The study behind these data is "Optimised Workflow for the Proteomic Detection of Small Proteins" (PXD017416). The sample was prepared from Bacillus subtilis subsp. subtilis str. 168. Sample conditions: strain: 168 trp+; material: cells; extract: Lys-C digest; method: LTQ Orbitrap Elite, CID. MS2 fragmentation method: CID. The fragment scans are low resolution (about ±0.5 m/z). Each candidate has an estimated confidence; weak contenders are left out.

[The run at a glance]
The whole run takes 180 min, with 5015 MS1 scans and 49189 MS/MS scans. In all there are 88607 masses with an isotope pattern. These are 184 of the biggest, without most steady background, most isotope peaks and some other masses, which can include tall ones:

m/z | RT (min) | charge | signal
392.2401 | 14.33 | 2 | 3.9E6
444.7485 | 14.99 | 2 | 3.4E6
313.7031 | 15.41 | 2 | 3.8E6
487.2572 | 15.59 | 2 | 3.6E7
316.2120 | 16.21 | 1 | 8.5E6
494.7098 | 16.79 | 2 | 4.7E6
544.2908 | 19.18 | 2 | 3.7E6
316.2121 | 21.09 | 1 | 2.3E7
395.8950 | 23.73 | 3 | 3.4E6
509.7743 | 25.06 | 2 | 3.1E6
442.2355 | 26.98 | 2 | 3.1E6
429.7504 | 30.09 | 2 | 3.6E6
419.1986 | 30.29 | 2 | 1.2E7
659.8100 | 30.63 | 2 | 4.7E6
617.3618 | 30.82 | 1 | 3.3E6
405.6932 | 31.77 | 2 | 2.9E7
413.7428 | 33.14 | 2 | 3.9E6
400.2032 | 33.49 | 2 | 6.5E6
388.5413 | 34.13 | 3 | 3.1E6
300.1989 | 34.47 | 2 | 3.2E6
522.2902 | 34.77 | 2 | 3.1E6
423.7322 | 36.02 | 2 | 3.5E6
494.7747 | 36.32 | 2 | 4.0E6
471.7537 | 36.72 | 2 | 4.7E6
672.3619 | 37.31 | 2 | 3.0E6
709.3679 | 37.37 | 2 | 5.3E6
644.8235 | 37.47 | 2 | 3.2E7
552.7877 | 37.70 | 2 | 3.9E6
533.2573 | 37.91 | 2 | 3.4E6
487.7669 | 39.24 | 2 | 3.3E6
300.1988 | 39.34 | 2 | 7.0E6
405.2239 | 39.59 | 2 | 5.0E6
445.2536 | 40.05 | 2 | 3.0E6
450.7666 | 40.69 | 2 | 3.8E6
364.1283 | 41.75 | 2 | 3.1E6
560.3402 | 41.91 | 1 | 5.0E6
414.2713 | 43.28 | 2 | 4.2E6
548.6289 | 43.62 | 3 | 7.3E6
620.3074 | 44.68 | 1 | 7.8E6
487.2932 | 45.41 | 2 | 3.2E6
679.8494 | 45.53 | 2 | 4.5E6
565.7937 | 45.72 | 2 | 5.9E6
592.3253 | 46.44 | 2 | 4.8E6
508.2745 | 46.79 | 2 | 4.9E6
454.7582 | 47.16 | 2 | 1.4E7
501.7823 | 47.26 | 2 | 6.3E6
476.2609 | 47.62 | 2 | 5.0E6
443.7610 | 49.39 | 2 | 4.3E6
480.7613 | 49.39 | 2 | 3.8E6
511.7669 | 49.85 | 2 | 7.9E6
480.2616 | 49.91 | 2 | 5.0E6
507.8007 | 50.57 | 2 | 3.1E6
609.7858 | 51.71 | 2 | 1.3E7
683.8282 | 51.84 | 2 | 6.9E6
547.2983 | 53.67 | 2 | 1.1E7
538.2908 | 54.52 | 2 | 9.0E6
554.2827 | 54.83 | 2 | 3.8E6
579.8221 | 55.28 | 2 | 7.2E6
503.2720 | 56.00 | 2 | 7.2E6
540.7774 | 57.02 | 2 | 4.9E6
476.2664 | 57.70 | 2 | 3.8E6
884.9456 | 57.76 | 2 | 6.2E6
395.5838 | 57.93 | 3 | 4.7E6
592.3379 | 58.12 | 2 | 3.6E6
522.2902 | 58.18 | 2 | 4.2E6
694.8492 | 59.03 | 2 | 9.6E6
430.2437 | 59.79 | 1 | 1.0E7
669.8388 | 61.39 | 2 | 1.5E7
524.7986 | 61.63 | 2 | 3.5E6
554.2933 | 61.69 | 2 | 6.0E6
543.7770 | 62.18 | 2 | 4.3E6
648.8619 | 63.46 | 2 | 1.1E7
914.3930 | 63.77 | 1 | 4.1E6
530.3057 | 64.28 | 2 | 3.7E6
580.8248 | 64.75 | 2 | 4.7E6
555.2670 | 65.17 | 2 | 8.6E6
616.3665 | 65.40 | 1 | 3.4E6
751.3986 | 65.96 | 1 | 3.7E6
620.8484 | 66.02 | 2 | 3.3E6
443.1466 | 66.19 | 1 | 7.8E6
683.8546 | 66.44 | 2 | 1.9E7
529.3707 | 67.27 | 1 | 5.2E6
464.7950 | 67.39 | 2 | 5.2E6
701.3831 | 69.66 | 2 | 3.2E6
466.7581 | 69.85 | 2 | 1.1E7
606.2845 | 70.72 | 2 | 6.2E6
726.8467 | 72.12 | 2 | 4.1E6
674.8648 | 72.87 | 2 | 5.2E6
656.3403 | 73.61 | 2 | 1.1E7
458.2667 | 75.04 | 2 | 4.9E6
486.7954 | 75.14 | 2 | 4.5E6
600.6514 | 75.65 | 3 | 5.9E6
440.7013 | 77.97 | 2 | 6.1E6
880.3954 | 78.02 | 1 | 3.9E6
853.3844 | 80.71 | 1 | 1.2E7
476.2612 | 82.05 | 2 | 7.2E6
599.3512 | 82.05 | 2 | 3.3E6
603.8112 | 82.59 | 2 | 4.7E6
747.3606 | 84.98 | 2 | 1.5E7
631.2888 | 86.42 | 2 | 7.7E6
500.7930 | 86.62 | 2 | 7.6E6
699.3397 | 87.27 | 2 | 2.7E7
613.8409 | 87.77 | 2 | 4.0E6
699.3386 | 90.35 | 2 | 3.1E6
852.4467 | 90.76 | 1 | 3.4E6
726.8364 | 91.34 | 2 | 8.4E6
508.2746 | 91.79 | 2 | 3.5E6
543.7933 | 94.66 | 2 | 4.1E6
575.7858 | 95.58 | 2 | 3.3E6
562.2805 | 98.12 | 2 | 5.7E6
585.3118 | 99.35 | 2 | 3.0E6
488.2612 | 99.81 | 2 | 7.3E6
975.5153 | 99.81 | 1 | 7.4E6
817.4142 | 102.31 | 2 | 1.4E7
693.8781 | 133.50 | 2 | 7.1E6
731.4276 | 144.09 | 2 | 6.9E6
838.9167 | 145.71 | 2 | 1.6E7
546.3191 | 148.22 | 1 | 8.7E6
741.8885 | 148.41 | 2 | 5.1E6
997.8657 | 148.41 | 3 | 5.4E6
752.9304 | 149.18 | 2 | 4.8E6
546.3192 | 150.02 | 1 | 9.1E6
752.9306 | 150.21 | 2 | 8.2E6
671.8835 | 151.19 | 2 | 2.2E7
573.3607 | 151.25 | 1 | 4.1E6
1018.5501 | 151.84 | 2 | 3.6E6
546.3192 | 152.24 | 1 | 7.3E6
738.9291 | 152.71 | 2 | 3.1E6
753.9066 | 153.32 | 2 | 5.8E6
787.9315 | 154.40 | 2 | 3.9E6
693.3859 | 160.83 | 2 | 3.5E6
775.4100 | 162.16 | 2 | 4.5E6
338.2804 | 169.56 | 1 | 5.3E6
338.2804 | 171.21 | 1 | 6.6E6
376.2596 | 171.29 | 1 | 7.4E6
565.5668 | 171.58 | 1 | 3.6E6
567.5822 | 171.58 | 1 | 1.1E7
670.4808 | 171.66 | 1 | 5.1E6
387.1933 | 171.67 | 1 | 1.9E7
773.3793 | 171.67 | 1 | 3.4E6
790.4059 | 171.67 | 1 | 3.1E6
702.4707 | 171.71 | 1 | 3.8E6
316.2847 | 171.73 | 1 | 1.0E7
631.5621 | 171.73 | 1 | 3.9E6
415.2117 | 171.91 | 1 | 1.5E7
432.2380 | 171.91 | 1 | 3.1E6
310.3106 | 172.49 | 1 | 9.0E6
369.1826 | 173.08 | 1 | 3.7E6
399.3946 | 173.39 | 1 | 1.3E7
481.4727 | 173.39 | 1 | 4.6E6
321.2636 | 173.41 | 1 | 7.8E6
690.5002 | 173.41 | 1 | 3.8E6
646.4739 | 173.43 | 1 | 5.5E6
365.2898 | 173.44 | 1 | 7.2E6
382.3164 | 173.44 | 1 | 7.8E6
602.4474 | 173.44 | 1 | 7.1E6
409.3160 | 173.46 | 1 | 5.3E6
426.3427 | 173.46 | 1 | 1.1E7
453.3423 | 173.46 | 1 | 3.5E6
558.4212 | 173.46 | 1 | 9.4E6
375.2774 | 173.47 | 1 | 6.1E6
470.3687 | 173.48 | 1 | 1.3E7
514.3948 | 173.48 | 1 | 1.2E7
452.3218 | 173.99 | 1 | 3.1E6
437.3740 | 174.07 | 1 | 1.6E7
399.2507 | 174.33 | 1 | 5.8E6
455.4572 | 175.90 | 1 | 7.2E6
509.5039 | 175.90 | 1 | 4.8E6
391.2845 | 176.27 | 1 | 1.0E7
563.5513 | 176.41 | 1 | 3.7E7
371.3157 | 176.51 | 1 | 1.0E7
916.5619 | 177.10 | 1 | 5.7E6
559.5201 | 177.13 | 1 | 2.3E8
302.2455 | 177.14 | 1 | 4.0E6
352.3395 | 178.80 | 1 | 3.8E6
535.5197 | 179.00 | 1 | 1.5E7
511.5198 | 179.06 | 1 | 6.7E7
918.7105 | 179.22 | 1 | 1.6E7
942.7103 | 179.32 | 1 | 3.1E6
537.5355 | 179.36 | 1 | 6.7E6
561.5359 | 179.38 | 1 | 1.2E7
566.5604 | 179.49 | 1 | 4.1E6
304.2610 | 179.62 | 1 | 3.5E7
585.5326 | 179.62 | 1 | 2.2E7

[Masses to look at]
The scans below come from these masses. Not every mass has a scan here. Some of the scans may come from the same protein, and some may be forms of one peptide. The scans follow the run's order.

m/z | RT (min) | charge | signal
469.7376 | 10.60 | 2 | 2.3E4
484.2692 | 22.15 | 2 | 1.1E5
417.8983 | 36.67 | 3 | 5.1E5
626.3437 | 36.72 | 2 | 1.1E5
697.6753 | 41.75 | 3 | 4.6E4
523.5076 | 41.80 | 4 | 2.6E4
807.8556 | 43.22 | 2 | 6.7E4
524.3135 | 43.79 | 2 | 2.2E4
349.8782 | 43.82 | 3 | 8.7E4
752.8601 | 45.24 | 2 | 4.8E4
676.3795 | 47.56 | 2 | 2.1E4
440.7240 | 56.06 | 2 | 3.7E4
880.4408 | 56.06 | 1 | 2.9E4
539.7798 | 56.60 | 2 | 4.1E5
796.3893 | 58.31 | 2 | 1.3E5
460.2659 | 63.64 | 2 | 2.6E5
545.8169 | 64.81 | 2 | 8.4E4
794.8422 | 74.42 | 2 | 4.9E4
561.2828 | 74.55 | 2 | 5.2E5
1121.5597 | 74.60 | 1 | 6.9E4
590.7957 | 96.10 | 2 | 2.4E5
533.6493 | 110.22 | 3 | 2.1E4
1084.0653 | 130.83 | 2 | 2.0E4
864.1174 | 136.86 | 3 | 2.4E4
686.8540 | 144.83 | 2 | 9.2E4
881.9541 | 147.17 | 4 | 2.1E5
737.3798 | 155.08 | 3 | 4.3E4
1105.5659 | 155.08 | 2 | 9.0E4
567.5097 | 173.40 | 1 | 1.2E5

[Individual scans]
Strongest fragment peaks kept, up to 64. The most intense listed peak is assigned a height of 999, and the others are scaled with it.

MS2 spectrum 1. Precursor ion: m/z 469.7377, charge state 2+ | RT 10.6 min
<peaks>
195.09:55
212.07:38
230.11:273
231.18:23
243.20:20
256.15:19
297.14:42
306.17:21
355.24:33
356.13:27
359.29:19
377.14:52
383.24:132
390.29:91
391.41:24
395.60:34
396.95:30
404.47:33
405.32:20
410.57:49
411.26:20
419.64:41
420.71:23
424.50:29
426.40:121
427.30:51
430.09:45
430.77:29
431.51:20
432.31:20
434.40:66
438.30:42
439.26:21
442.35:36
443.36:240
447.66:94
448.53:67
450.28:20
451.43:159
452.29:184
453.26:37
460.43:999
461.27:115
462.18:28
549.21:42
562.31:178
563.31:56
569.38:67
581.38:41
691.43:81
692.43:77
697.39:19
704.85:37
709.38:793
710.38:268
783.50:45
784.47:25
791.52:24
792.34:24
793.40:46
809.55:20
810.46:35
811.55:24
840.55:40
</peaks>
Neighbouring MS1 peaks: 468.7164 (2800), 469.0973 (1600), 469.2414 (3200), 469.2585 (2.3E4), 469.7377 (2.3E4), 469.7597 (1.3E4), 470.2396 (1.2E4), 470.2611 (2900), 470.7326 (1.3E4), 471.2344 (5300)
Candidate sequences:
* TQFGDRSK (very strong, 99%)
What each peak is:
b2-H2O: 212.07
b2: 230.11
b3: 377.14
y3: 390.29
y3 isotope: 391.41
prec-H2O^2: 460.43
b5: 549.21
y5: 562.31
y5 isotope: 563.31
y6-H2O: 691.43
y6: 709.38
y6 isotope: 710.38
b7: 792.34

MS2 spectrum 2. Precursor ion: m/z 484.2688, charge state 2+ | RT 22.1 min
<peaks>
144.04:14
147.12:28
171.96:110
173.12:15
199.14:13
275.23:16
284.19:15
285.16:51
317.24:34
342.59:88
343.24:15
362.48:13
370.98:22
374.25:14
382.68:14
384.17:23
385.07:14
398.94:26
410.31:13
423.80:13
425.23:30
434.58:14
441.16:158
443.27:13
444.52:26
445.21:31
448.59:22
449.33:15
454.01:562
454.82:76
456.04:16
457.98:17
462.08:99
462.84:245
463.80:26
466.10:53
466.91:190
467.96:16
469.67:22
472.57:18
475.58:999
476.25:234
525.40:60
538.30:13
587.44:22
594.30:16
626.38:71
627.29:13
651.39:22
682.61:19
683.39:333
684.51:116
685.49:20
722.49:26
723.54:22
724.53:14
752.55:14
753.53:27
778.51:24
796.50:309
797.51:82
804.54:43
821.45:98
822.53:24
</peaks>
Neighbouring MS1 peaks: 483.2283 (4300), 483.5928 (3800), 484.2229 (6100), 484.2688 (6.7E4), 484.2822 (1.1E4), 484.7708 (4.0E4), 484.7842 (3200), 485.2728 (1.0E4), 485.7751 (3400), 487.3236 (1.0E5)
Candidate sequences:
* (carb)-QLGTAHAVK (strong, 90%)
What each peak is:
y1: 147.12
b1: 171.96
b2: 285.16
y3: 317.24
y7^2: 342.59
y8^2: 398.94
b4-H2O: 425.23
prec-H2O^2: 475.58
prec-NH3^2: 476.25
y5: 525.40
y6: 626.38
y6 isotope: 627.29
b6: 651.39
y7: 683.39
y7 isotope: 684.51
b7: 722.49
y8-H2O: 778.51
y8: 796.50
y8 isotope: 797.51
b8-NH3: 804.54
b8: 821.45
b8 isotope: 822.53

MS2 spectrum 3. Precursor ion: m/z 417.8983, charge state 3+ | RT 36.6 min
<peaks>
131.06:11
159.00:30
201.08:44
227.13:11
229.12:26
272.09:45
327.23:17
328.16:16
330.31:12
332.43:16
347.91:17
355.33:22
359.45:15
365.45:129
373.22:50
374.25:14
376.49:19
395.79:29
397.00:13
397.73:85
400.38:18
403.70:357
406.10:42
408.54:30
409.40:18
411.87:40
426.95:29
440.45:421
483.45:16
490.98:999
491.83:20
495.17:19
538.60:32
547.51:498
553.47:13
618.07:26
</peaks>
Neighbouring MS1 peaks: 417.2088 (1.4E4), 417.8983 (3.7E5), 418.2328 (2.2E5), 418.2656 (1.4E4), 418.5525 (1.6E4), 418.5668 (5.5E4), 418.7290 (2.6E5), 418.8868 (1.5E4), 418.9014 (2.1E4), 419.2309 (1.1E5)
Candidate sequences:
* (carb)-DITGYRSIRK (strong, 85%)
What each peak is:
b1: 159.00
b2: 272.09
y9^3: 365.45
b3: 373.22
b3 isotope: 374.25
y7^2: 440.45
y8^2: 490.98
y9^2: 547.51

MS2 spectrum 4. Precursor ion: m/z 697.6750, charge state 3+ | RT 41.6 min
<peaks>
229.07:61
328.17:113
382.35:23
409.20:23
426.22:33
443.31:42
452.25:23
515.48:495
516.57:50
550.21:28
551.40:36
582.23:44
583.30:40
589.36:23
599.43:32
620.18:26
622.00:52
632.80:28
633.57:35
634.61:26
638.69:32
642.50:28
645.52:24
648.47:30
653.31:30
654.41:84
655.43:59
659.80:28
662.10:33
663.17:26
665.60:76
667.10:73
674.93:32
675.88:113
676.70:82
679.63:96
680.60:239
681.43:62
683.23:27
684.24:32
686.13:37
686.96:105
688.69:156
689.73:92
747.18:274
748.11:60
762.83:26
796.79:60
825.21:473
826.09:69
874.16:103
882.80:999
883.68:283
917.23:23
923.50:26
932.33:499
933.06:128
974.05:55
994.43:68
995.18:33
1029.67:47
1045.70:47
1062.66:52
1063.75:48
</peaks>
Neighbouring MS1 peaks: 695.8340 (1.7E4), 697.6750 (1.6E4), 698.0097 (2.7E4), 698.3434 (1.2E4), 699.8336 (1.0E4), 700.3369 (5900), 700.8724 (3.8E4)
Candidate sequences:
* NNVDGVYNADPRKDESAVK (very strong, 99%)
What each peak is:
b2: 229.07
b3: 328.17
b4: 443.31
y9^2: 515.48
b6-NH3: 582.23
y13^2: 747.18
y15^2: 825.21
y16^2: 882.80
y8 or y17^2: 932.33
y9: 1029.67

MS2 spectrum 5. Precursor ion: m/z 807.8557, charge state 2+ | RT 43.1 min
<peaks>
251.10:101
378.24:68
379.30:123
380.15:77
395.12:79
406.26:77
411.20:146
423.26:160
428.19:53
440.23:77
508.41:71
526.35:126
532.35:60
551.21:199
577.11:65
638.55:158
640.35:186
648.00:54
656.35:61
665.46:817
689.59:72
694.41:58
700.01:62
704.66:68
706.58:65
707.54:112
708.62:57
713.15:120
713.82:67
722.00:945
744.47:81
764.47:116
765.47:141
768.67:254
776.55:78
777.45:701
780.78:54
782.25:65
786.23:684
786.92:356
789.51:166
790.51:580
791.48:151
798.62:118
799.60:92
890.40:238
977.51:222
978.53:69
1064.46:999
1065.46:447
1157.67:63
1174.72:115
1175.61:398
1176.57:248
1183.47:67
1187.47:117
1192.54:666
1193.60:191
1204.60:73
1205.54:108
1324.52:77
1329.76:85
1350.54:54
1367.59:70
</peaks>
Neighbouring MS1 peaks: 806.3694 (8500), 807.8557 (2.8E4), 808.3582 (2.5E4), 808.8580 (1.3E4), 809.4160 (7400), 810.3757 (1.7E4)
Candidate sequences:
* (carb)-ELHQSSSYNDYTK (strong, 85%)
What each peak is:
a3: 395.12
y3: 411.20
b3: 423.26
y4-H2O: 508.41
y4: 526.35
b4: 551.21
y5: 640.35
y11-H2O^2: 656.35
y11^2: 665.46
y12^2: 722.00
y7: 890.40
y8: 977.51
y8 isotope: 978.53
y9: 1064.46
y9 isotope: 1065.46
b10-NH3: 1187.47
y10: 1192.54
y10 isotope: 1193.60
b10: 1204.60
y11: 1329.76
b11-NH3: 1350.54
b11: 1367.59

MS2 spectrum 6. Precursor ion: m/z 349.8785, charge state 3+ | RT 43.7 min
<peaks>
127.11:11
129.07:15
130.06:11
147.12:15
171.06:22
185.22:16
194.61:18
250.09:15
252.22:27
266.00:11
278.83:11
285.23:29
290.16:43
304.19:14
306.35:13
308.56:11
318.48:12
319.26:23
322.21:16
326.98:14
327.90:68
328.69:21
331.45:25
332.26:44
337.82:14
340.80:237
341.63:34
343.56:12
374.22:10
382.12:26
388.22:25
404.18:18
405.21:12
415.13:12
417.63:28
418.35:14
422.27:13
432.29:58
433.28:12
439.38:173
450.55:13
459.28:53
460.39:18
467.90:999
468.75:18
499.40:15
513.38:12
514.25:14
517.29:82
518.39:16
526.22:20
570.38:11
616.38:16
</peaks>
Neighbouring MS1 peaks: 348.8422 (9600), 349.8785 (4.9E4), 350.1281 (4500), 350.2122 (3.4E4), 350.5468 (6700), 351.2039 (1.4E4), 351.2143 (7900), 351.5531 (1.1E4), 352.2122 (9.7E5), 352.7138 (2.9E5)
Candidate sequences:
* IGNFVEIKK (very strong, 99%)
What each peak is:
b2: 171.06
b3: 285.23
y6^2: 382.12
y3: 388.22
b4: 432.29
b4 isotope: 433.28
y7^2: 439.38
y8^2: 467.90
y4: 517.29
y4 isotope: 518.39

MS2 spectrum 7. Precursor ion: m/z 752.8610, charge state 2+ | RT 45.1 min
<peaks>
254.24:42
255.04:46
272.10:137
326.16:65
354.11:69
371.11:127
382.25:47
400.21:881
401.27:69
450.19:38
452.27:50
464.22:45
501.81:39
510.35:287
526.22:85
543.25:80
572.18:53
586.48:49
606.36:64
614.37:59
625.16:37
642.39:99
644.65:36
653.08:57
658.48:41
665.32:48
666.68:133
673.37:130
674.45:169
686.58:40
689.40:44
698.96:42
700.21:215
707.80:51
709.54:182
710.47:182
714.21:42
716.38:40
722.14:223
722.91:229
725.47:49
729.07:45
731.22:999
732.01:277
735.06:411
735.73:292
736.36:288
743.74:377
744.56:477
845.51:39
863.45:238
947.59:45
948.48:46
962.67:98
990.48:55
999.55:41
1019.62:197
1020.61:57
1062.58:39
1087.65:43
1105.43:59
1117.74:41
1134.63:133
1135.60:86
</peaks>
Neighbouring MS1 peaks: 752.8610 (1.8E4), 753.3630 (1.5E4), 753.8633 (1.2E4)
Candidate sequences:
* (carb)-NNVDGVYNADPRK (moderate, 75%)
What each peak is:
b2-H2O: 254.24
b2-NH3: 255.04
b2: 272.10
b3-NH3: 354.11
b3: 371.11
y3-H2O: 382.25
y3: 400.21
y3 isotope: 401.27
y9^2: 510.35
b5-NH3: 526.22
b5: 543.25
y5: 586.48
b6-NH3: 625.16
b6: 642.39
y12^2: 674.45
y6: 700.21
prec-H2O^2: 743.74
y7-H2O: 845.51
y7: 863.45
y8: 962.67
b9: 990.48
y9: 1019.62
y9 isotope: 1020.61
b10: 1105.43
y10: 1134.63
y10 isotope: 1135.60

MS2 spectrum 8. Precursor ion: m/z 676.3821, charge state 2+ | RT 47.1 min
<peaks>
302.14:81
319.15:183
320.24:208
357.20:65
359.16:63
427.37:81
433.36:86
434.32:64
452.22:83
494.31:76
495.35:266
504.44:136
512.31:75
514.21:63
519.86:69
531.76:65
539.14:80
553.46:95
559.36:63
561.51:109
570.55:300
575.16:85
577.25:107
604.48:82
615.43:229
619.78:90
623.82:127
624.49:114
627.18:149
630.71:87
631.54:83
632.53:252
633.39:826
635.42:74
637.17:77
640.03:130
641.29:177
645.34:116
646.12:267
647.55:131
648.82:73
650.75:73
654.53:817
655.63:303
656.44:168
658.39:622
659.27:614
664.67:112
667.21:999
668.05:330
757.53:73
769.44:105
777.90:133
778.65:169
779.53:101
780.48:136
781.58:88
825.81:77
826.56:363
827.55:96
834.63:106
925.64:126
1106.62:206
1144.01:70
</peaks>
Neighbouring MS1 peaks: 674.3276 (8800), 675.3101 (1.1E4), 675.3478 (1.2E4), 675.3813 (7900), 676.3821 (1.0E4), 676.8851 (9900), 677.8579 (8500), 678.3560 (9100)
Candidate sequences:
* LVTIVGHGAEEVK (very strong, 99%)
What each peak is:
b4: 427.37
y4: 504.44
y10^2: 519.86
y11^2: 570.55
y6-NH3: 615.43
y6: 632.53
prec-H2O^2: 667.21
y7: 769.44
y8: 826.56
y8 isotope: 827.55
y9: 925.64
b11: 1106.62

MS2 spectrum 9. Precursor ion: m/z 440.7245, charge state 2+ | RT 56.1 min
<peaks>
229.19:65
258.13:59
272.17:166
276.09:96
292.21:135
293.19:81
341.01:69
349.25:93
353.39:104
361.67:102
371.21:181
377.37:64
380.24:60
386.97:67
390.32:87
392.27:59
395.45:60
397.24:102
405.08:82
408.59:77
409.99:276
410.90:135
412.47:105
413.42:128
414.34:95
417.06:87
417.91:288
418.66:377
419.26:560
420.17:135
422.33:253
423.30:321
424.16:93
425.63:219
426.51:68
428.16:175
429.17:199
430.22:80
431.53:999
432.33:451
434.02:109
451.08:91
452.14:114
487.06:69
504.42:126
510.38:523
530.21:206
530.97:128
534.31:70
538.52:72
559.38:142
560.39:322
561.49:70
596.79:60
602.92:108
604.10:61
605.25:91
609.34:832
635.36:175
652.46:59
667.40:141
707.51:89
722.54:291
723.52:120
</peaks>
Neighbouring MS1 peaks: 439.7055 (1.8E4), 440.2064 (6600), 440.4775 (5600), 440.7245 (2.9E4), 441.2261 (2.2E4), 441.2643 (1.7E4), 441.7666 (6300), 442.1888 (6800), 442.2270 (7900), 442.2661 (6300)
Candidate sequences:
* (carb)-DIVYAEK (strong, 85%)
What each peak is:
y2-H2O: 258.13
b2: 272.17
y2: 276.09
b3: 371.21
prec-H2O^2: 431.53
y4: 510.38
b4: 534.31
b5: 605.25
y5: 609.34
y6: 722.54
y6 isotope: 723.52

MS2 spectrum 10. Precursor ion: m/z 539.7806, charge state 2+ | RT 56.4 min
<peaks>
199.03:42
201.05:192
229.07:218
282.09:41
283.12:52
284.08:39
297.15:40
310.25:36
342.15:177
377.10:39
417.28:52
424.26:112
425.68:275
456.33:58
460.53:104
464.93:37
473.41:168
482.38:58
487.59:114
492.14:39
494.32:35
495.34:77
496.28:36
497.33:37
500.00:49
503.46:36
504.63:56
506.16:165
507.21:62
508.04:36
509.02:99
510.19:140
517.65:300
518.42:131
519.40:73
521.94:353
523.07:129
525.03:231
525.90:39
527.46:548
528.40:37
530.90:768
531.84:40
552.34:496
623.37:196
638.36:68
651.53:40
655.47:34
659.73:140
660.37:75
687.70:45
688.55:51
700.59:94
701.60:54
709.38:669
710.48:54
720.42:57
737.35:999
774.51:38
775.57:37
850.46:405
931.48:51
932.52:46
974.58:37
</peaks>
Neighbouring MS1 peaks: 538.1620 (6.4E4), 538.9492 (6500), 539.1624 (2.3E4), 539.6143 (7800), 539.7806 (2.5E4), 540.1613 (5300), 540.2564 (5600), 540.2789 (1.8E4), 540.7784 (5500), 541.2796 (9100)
Candidate sequences:
* DLINAGANYK (very strong, 99%)
What each peak is:
a2: 201.05
b2: 229.07
y2: 310.25
b3: 342.15
y3: 424.26
y8^2: 425.68
b4: 456.33
y9^2: 482.38
y4: 495.34
b5-NH3: 510.19
b5: 527.46
b5 isotope: 528.40
prec-H2O^2: 530.90
y5: 552.34
y6: 623.37
b7-NH3: 638.36
b7: 655.47
y7-NH3: 720.42
y7: 737.35
y8: 850.46
b9: 932.52

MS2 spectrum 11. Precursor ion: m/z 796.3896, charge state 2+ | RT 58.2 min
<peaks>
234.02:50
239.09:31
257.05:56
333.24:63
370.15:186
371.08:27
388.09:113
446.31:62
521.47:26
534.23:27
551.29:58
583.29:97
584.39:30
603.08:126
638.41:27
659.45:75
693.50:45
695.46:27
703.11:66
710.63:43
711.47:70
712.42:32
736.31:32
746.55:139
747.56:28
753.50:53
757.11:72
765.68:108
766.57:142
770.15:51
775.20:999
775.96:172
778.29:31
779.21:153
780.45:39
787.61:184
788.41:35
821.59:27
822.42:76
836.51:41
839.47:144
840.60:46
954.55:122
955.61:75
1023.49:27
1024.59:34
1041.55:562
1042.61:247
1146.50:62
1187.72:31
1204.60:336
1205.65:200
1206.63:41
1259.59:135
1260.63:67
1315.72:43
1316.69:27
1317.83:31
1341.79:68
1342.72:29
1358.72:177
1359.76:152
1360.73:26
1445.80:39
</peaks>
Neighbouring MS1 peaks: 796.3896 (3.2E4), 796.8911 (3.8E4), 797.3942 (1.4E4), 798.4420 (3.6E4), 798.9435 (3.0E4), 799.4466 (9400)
Candidate sequences:
* (carb)-GSSLYSDQQHLVSK (strong, 85%)
What each peak is:
y2: 234.02
b3-H2O: 257.05
y3: 333.24
b4-H2O: 370.15
b4-H2O isotope: 371.08
b4: 388.09
y4: 446.31
y9^2: 521.47
b5-NH3: 534.23
b5: 551.29
y5: 583.29
y5 isotope: 584.39
y10^2: 603.08
b6: 638.41
y11^2: 659.45
y6-H2O: 693.50
y6: 711.47
y6 isotope: 712.42
b7-NH3: 736.31
y13^2: 746.55
prec-H2O^2: 787.61
y7-H2O: 821.59
y7-NH3: 822.42
y7: 839.47
y7 isotope: 840.60
y8: 954.55
y8 isotope: 955.61
y9-H2O: 1023.49
y9-NH3: 1024.59
y9: 1041.55
y9 isotope: 1042.61
b10: 1146.50
y10: 1204.60
y10 isotope: 1205.65
b11: 1259.59
b11 isotope: 1260.63
y11: 1317.83
b12: 1358.72
b12 isotope: 1359.76
b13: 1445.80

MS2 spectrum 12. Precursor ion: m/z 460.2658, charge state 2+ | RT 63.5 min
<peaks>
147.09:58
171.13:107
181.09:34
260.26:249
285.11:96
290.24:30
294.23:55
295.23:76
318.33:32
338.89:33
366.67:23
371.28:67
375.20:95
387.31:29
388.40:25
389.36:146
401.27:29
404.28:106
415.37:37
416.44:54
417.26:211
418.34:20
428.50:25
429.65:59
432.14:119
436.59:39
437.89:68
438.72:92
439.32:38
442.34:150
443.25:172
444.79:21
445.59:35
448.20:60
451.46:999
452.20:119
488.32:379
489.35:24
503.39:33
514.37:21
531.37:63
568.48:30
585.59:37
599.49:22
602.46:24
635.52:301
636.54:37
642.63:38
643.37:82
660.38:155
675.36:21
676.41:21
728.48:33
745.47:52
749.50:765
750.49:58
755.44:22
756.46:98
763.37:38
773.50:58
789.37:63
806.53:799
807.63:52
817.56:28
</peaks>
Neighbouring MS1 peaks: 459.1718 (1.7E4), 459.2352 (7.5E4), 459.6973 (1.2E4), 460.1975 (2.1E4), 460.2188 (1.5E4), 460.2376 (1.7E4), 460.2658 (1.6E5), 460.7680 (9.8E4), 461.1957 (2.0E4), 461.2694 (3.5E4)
Compared with scan 6, this peptide measures about 128.10 Da lighter. Shared peaks include scan 6's b2, b3 and b4. Moved by the same mass, divided by the ion's charge: scan 6's y3 to 260.26 (y2 here), y4 to 389.36 (y3 here), y7^2 to 375.20 (y6^2 here).
Candidate sequences:
* IGNFVEIK (very strong, 99%)
What each peak is:
y1: 147.09
b2: 171.13
y2: 260.26
b3: 285.11
y3-H2O: 371.28
y6^2: 375.20
y3: 389.36
b4: 432.14
prec-H2O^2: 451.46
y4: 488.32
y4 isotope: 489.35
a5: 503.39
b5-NH3: 514.37
b5: 531.37
y5: 635.52
y5 isotope: 636.54
b6-NH3: 643.37
b6: 660.38
a7: 745.47
y6: 749.50
y6 isotope: 750.49
b7-H2O: 755.44
b7-NH3: 756.46
b7: 773.50
y7: 806.53
y7 isotope: 807.63

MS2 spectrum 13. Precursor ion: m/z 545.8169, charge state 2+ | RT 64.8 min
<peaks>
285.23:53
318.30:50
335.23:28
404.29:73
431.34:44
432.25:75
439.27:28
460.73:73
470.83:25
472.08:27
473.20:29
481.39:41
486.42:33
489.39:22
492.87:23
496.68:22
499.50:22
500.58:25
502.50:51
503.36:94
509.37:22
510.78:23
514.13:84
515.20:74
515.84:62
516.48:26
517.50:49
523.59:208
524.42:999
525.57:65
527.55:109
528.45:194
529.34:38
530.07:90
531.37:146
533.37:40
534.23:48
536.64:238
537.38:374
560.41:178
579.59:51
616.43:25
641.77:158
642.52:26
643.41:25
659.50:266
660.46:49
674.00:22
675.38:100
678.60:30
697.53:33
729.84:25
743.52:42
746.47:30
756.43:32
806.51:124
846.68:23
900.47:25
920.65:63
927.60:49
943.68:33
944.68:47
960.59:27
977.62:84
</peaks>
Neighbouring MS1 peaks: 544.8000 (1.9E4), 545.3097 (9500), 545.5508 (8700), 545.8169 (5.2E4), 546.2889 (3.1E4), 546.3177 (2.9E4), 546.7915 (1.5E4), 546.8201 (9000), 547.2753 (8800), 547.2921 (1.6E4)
Relative to scan 6, the neutral mass is about 43.01 Da heavier. Shared peaks include scan 6's b3 and b4. Shifted by that mass: scan 6's y3 to 431.34, y4 to 560.41.
Candidate sequences:
* IGNFVEIK(carb)K (strong, 90%)
What each peak is:
b3: 285.23
y2: 318.30
y3: 431.34
b4: 432.25
a5: 503.36
b5: 531.37
prec-H2O^2: 536.64
y4: 560.41
y5: 659.50
b7-NH3: 756.43
y6: 806.51
y7: 920.65
b8-NH3: 927.60
b8: 944.68
y8-NH3: 960.59
y8: 977.62

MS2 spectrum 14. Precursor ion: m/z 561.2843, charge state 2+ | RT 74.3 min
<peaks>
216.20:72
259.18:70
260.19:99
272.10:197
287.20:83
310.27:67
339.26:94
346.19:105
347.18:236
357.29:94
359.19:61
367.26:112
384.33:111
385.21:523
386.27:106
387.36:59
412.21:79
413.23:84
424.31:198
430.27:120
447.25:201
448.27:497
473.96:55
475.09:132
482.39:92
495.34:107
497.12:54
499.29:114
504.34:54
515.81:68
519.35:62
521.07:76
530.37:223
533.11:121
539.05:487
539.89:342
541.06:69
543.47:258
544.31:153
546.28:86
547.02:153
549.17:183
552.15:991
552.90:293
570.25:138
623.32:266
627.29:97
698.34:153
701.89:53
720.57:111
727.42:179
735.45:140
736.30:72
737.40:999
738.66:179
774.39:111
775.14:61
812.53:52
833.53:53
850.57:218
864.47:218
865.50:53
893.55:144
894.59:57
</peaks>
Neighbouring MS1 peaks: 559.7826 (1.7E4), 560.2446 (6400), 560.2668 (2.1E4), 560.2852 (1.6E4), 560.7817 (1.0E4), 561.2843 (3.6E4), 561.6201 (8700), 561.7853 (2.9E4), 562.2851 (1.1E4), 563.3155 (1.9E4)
Against scan 10, the neutral mass is about 43.01 Da heavier. The peaks in common include that scan's y2, y3, y4, y6, y7 and y8. Moved by the same mass: that scan's b2 to 272.10, b3 to 385.21, b4 to 499.29, b5 to 570.25, b7 to 698.34.
Candidate sequences:
* (carb)-DLINAGANYK (strong, 85%)
What each peak is:
b2: 272.10
y2: 310.27
a3: 357.29
b3-H2O: 367.26
b3: 385.21
b3 isotope: 386.27
y3: 424.31
y4: 495.34
b4: 499.29
b5: 570.25
y6: 623.32
b6: 627.29
b7: 698.34
y7: 737.40
b8: 812.53
y8: 850.57

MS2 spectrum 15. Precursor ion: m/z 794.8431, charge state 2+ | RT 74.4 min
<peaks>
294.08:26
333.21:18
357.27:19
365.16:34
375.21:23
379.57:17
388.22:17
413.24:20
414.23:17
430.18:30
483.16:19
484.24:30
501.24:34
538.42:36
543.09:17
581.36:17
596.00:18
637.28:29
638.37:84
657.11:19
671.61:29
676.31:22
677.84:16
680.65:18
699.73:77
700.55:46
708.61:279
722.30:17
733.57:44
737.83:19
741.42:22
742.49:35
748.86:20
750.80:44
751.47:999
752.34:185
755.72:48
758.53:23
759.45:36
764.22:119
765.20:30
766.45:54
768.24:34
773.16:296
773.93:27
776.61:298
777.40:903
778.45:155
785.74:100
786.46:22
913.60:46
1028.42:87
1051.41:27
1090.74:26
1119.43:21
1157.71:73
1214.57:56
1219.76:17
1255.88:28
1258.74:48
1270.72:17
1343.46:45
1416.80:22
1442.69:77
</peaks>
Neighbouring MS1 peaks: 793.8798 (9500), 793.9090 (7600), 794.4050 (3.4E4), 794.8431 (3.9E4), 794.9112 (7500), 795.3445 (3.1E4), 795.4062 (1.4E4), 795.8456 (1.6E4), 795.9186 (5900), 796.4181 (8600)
Candidate sequences:
* (carb)-EGTTEDFNNYEVK (strong, 85%)
What each peak is:
y4: 538.42
b6: 676.31
y6: 766.45
prec-H2O^2: 785.74
y7: 913.60
y8: 1028.42
b9: 1051.41
y9: 1157.71
b10: 1214.57
y10: 1258.74
y12: 1416.80
b12: 1442.69

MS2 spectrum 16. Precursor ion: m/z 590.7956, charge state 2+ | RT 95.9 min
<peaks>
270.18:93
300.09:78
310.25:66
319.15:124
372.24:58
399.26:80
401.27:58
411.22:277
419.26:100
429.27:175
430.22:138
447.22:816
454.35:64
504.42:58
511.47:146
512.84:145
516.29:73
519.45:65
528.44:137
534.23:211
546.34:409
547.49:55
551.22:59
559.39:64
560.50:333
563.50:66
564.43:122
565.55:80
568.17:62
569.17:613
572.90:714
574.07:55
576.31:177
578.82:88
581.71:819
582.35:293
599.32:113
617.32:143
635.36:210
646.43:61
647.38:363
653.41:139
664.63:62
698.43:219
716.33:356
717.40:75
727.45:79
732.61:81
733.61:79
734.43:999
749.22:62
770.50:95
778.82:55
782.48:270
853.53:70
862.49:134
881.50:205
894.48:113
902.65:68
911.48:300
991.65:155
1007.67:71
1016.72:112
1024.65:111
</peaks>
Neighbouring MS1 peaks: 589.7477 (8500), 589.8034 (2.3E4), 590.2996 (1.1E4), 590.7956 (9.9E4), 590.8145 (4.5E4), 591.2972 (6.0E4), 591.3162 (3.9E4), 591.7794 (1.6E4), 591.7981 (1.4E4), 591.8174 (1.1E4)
Candidate sequences:
* (carb)-DIVYAEKDGK (weak, 50%)
What each peak is:
y3: 319.15
y4-H2O: 429.27
y4: 447.22
b4-H2O: 516.29
b4: 534.23
y5: 576.31
prec-H2O^2: 581.71
y6: 647.38
b6-H2O: 716.33
b6-H2O isotope: 717.40
b6: 734.43
b7: 862.49

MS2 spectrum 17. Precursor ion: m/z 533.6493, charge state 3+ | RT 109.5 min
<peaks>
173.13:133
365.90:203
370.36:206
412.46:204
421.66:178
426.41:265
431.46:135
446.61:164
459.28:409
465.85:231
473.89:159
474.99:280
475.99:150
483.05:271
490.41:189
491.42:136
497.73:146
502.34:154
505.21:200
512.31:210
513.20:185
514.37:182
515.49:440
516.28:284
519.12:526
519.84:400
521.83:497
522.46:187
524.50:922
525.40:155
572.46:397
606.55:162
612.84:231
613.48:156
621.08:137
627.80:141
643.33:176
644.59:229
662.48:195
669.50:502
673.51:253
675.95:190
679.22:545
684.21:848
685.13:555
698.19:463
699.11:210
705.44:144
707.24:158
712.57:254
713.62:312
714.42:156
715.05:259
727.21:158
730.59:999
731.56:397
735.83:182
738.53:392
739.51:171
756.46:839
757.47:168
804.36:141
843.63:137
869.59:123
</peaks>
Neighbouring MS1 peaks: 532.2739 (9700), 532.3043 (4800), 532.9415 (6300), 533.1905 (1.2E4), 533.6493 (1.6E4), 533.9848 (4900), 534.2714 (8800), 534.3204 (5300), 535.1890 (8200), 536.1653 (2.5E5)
Candidate sequences:
* (carb)-RAVIGESIGTIVRGK (moderate, 75%)
What each peak is:
y7^2: 365.90
b3: 370.36
y4: 459.28
y9^2: 465.85
y5: 572.46
b6: 669.50
y6: 673.51
b14^2: 727.21
y7: 730.59
y7 isotope: 731.56
b7: 756.46
b7 isotope: 757.47
y8: 843.63
b8: 869.59

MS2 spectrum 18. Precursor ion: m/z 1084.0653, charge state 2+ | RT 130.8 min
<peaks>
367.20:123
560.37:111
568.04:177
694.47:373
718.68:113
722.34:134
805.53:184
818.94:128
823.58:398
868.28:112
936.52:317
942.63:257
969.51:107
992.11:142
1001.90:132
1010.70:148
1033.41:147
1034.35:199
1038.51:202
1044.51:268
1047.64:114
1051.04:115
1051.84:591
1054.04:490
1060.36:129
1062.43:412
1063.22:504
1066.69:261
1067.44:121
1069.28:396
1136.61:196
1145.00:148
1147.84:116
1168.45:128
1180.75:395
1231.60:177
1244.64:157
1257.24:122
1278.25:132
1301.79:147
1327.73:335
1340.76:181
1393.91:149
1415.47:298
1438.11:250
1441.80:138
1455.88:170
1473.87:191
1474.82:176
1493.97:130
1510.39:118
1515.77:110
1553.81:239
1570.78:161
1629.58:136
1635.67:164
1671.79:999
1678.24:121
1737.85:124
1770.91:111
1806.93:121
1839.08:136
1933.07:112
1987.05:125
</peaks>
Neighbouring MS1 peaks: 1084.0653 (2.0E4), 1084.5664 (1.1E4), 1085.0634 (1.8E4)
Candidate sequences:
* IAVLVTDQFEDIEYTSPVK (very strong, 99%)
What each peak is:
y6: 694.47
y7-H2O: 805.53
y7: 823.58
y8: 936.52
y16^2: 942.63
b9-H2O: 969.51
y17^2: 992.11
y9: 1051.84
y10: 1180.75
b11: 1231.60
y11: 1327.73
y12: 1455.88
b13: 1473.87
b13 isotope: 1474.82
y13-NH3: 1553.81
y13: 1570.78
y14: 1671.79
b15: 1737.85
y15: 1770.91
b16-H2O: 1806.93

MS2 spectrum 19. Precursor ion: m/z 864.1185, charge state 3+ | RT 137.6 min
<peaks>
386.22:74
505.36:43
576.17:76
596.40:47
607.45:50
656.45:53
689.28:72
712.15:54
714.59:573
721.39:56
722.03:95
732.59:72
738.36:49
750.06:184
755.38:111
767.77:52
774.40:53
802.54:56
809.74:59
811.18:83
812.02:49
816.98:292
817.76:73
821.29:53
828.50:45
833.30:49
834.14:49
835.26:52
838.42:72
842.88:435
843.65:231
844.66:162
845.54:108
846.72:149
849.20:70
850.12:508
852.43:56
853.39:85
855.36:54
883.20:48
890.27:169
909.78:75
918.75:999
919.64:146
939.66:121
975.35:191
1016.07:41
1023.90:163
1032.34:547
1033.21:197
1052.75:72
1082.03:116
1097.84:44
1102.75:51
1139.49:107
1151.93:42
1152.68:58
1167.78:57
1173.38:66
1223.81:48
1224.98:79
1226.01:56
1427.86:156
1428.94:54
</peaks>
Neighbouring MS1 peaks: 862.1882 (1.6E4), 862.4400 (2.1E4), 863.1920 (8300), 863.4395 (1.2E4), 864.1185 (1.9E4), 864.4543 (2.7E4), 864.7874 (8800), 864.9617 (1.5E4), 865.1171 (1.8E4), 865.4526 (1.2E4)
Candidate sequences:
* (carb)-VGNDVNIGPFAHIRPDSVIGNEVK (very weak, 30%)
What each peak is:
b13^2: 689.28
y13^2: 732.59
b7-NH3: 738.36
b7: 755.38
y23^3: 816.98
y8-NH3: 828.50
y16^2: 890.27
y17^2: 918.75
y18^2: 975.35
y19^2: 1032.34
y20^2: 1082.03
y21^2: 1139.49
b22^2: 1173.38

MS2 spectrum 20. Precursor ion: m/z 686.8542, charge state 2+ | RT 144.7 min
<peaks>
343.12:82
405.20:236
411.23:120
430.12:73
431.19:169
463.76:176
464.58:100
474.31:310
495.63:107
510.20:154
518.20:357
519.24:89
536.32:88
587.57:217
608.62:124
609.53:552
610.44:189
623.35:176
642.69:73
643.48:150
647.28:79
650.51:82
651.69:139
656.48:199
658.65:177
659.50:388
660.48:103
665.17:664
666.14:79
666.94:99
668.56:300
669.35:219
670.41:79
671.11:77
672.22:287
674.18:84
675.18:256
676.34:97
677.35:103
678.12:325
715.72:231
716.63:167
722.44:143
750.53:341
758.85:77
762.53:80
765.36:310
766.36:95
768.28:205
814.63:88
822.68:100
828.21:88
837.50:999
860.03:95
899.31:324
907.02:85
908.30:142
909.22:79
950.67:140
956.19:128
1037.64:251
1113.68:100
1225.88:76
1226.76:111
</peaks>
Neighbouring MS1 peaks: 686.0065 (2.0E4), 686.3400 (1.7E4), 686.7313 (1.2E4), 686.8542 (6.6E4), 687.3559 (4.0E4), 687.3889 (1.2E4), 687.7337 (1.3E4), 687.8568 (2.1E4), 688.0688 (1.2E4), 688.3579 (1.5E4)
Candidate sequences:
* (carb)-YESLSYLDVLK (strong, 85%)
What each peak is:
b3-H2O: 405.20
y4: 474.31
b4-H2O: 518.20
b4-H2O isotope: 519.24
b4: 536.32
y5: 587.57
b5: 623.35
prec-H2O^2: 678.12
y6: 750.53
b6-H2O: 768.28
y7: 837.50
y8: 950.67
y9: 1037.64
b9: 1113.68
b10: 1226.76

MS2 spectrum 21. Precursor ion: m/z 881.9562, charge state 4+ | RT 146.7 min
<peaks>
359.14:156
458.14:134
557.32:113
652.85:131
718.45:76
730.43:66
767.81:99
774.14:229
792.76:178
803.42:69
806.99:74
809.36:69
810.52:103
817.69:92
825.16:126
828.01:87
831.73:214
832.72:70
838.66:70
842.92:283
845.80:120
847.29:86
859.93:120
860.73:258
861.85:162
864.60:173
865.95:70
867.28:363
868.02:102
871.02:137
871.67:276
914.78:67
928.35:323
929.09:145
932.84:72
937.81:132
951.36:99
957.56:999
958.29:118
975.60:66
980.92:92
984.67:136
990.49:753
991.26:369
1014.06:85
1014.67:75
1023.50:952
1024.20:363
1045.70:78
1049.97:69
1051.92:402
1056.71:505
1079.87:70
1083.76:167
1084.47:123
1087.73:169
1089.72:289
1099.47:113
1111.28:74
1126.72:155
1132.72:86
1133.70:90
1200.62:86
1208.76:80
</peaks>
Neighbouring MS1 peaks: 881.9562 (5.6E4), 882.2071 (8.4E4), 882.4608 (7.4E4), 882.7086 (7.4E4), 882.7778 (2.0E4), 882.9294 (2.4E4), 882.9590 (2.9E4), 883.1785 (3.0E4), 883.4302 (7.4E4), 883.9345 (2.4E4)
Candidate sequences:
* (carb)-DAEVVVSHNIVTSRTPDDLEAFNRESLNLLK (very weak, 30%)
What each peak is:
b3: 359.14
b4: 458.14
b5: 557.32
y11^2: 652.85
y13^2 or y20^3: 774.14
y21^3: 806.99
y14^2: 831.73
b16-H2O^2: 865.95
y24^3: 928.35
b17^2: 932.84
y16^2: 937.81
y25^3: 957.56
y27^3: 1023.50
b28^3: 1051.92
y28^3: 1056.71
y29^3: 1099.47
b20^2: 1111.28

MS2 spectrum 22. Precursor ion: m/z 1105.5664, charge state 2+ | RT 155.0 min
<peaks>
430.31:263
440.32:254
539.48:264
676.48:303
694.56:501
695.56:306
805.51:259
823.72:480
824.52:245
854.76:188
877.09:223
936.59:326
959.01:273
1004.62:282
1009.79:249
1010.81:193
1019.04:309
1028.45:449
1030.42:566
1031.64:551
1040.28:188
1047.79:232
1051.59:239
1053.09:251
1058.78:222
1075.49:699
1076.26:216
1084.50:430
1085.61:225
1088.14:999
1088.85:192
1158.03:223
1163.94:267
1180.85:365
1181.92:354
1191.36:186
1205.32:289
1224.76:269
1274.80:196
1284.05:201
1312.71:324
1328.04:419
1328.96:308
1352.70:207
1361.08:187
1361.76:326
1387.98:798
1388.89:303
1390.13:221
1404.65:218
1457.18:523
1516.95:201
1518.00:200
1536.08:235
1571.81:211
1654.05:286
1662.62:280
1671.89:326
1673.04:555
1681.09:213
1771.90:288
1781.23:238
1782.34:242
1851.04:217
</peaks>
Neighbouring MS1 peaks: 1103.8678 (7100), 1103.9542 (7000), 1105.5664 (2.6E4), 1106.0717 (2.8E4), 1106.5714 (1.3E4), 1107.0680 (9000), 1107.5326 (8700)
Against scan 18, the neutral mass is about 43.00 Da heavier. The peaks in common include that scan's y6, y7, y8, y9, y10, y11 and y14. Moved by the same mass: scan 18's b11 to 1274.80, b13 to 1516.95, b15 to 1781.23.
Candidate sequences:
* (carb)-IAVLVTDQFEDIEYTSPVK (strong, 85%)
What each peak is:
y4: 430.31
b4: 440.32
b5: 539.48
y6: 694.56
y7-H2O: 805.51
y7: 823.72
y8: 936.59
y9: 1051.59
y10: 1180.85
b11: 1274.80
y11: 1328.04
y11 isotope: 1328.96
b12: 1387.98
b12 isotope: 1388.89
b13: 1516.95
b13 isotope: 1518.00
y14-H2O: 1654.05
y14: 1671.89
b15: 1781.23
b15 isotope: 1782.34
b16-NH3: 1851.04

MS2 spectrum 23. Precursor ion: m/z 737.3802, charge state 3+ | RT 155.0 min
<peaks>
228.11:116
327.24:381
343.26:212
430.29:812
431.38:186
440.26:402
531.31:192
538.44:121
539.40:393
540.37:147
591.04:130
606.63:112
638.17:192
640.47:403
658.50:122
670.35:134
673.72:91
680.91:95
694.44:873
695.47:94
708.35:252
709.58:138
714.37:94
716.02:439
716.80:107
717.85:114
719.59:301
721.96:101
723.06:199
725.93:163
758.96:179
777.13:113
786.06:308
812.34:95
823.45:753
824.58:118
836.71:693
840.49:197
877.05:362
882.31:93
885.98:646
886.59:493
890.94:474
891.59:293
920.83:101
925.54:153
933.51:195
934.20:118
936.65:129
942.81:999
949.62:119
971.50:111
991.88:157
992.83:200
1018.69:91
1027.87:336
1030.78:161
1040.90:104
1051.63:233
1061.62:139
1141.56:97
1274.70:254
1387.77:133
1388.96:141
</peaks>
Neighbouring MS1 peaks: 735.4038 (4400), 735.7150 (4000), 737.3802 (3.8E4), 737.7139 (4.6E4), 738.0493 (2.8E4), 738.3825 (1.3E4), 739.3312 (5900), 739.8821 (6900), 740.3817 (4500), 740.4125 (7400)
Same neutral mass as scan 22, in a different charge state and at about the same time. Recurring here: that scan's b5, b11, b12, y4, y6, y7, y8 and y9.
Candidate sequences:
* (carb)-IAVLVTDQFEDIEYTSPVK (strong, 90%)
What each peak is:
b2: 228.11
b3: 327.24
y3: 343.26
y4: 430.29
y4 isotope: 431.38
b4: 440.26
y5: 531.31
b5: 539.40
b5 isotope: 540.37
y10^2: 591.04
b11^2: 638.17
b6: 640.47
y6: 694.44
y6 isotope: 695.47
b13^2: 758.96
y13^2: 786.06
y7: 823.45
y7 isotope: 824.58
y14^2: 836.71
b14^2: 840.49
y15^2: 885.98
b15^2: 890.94
b16-H2O^2: 925.54
y16-H2O^2: 933.51
y8: 936.65
y16^2: 942.81
y18-H2O^2: 1018.69
y18^2: 1027.87
y9: 1051.63
b11: 1274.70
b12: 1387.77
b12 isotope: 1388.96

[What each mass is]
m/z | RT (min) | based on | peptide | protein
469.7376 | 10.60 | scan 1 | TQFGDRSK | glmU
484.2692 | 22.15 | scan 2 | (carb)-QLGTAHAVK | glmU
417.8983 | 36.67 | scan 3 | (carb)-DITGYRSIRK | yraA
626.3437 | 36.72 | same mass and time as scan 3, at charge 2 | (carb)-DITGYRSIRK | yraA
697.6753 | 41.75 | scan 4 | NNVDGVYNADPRKDESAVK | pyrH
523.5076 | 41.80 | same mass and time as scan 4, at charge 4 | NNVDGVYNADPRKDESAVK | pyrH
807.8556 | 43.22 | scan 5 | (carb)-ELHQSSSYNDYTK | yvbJ
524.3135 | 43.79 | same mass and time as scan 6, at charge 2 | IGNFVEIKK | glmU
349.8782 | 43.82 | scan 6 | IGNFVEIKK | glmU
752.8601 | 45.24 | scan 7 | (carb)-NNVDGVYNADPRK (uncertain) | pyrH, if the peptide is right
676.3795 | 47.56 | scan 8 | LVTIVGHGAEEVK | glmU
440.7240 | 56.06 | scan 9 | (carb)-DIVYAEK | yvbJ
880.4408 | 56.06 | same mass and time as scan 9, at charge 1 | (carb)-DIVYAEK | yvbJ
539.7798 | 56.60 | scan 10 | DLINAGANYK | yraA
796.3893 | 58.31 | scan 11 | (carb)-GSSLYSDQQHLVSK | yvbJ
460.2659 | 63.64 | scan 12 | IGNFVEIK | glmU
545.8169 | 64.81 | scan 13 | IGNFVEIK(carb)K | glmU
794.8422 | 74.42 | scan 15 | (carb)-EGTTEDFNNYEVK | yvbJ
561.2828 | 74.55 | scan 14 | (carb)-DLINAGANYK | yraA
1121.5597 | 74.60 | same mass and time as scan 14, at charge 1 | (carb)-DLINAGANYK | yraA
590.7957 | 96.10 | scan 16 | (carb)-DIVYAEKDGK (uncertain) | yvbJ, if the peptide is right
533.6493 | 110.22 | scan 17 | (carb)-RAVIGESIGTIVRGK (uncertain) | pyrH, if the peptide is right
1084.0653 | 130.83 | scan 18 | IAVLVTDQFEDIEYTSPVK | yraA
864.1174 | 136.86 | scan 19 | (carb)-VGNDVNIGPFAHIRPDSVIGNEVK (only a guess) | glmU, if the peptide is right
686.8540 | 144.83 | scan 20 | (carb)-YESLSYLDVLK | pyrH
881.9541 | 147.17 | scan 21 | (carb)-DAEVVVSHNIVTSRTPDDLEAFNRESLNLLK (only a guess) | yraA, if the peptide is right
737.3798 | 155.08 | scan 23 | (carb)-IAVLVTDQFEDIEYTSPVK | yraA
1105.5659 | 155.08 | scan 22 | (carb)-IAVLVTDQFEDIEYTSPVK | yraA
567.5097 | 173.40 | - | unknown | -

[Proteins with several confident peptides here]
- Scans 1, 2, 6, 8, 12 and 13: 5 peptides of Bifunctional protein GlmU (glmU, A0A6M4JBW5). These scans cover residues 49-61, 76-84 and 344-360 of its 456 residues. Scan 19 may belong here too.
- Scans 3, 10, 14, 18, 22 and 23: 3 peptides of Putative cysteine protease YraA (yraA, O06006). These scans cover residues 5-23 and 119-138 of its 169 residues. Scan 21 may belong here too.
- Scans 4 and 20: 2 peptides of Uridylate kinase (pyrH, O31749). These scans cover residues 163-192 of its 240 residues. Scans 7 and 17 may belong here too.
- Scans 5, 9, 11 and 15: 4 peptides of Uncharacterized membrane protein YvbJ (yvbJ, O32247). These scans cover residues 147-153, 409-421, 526-539 and 543-555 of its 605 residues. Scan 16 may belong here too.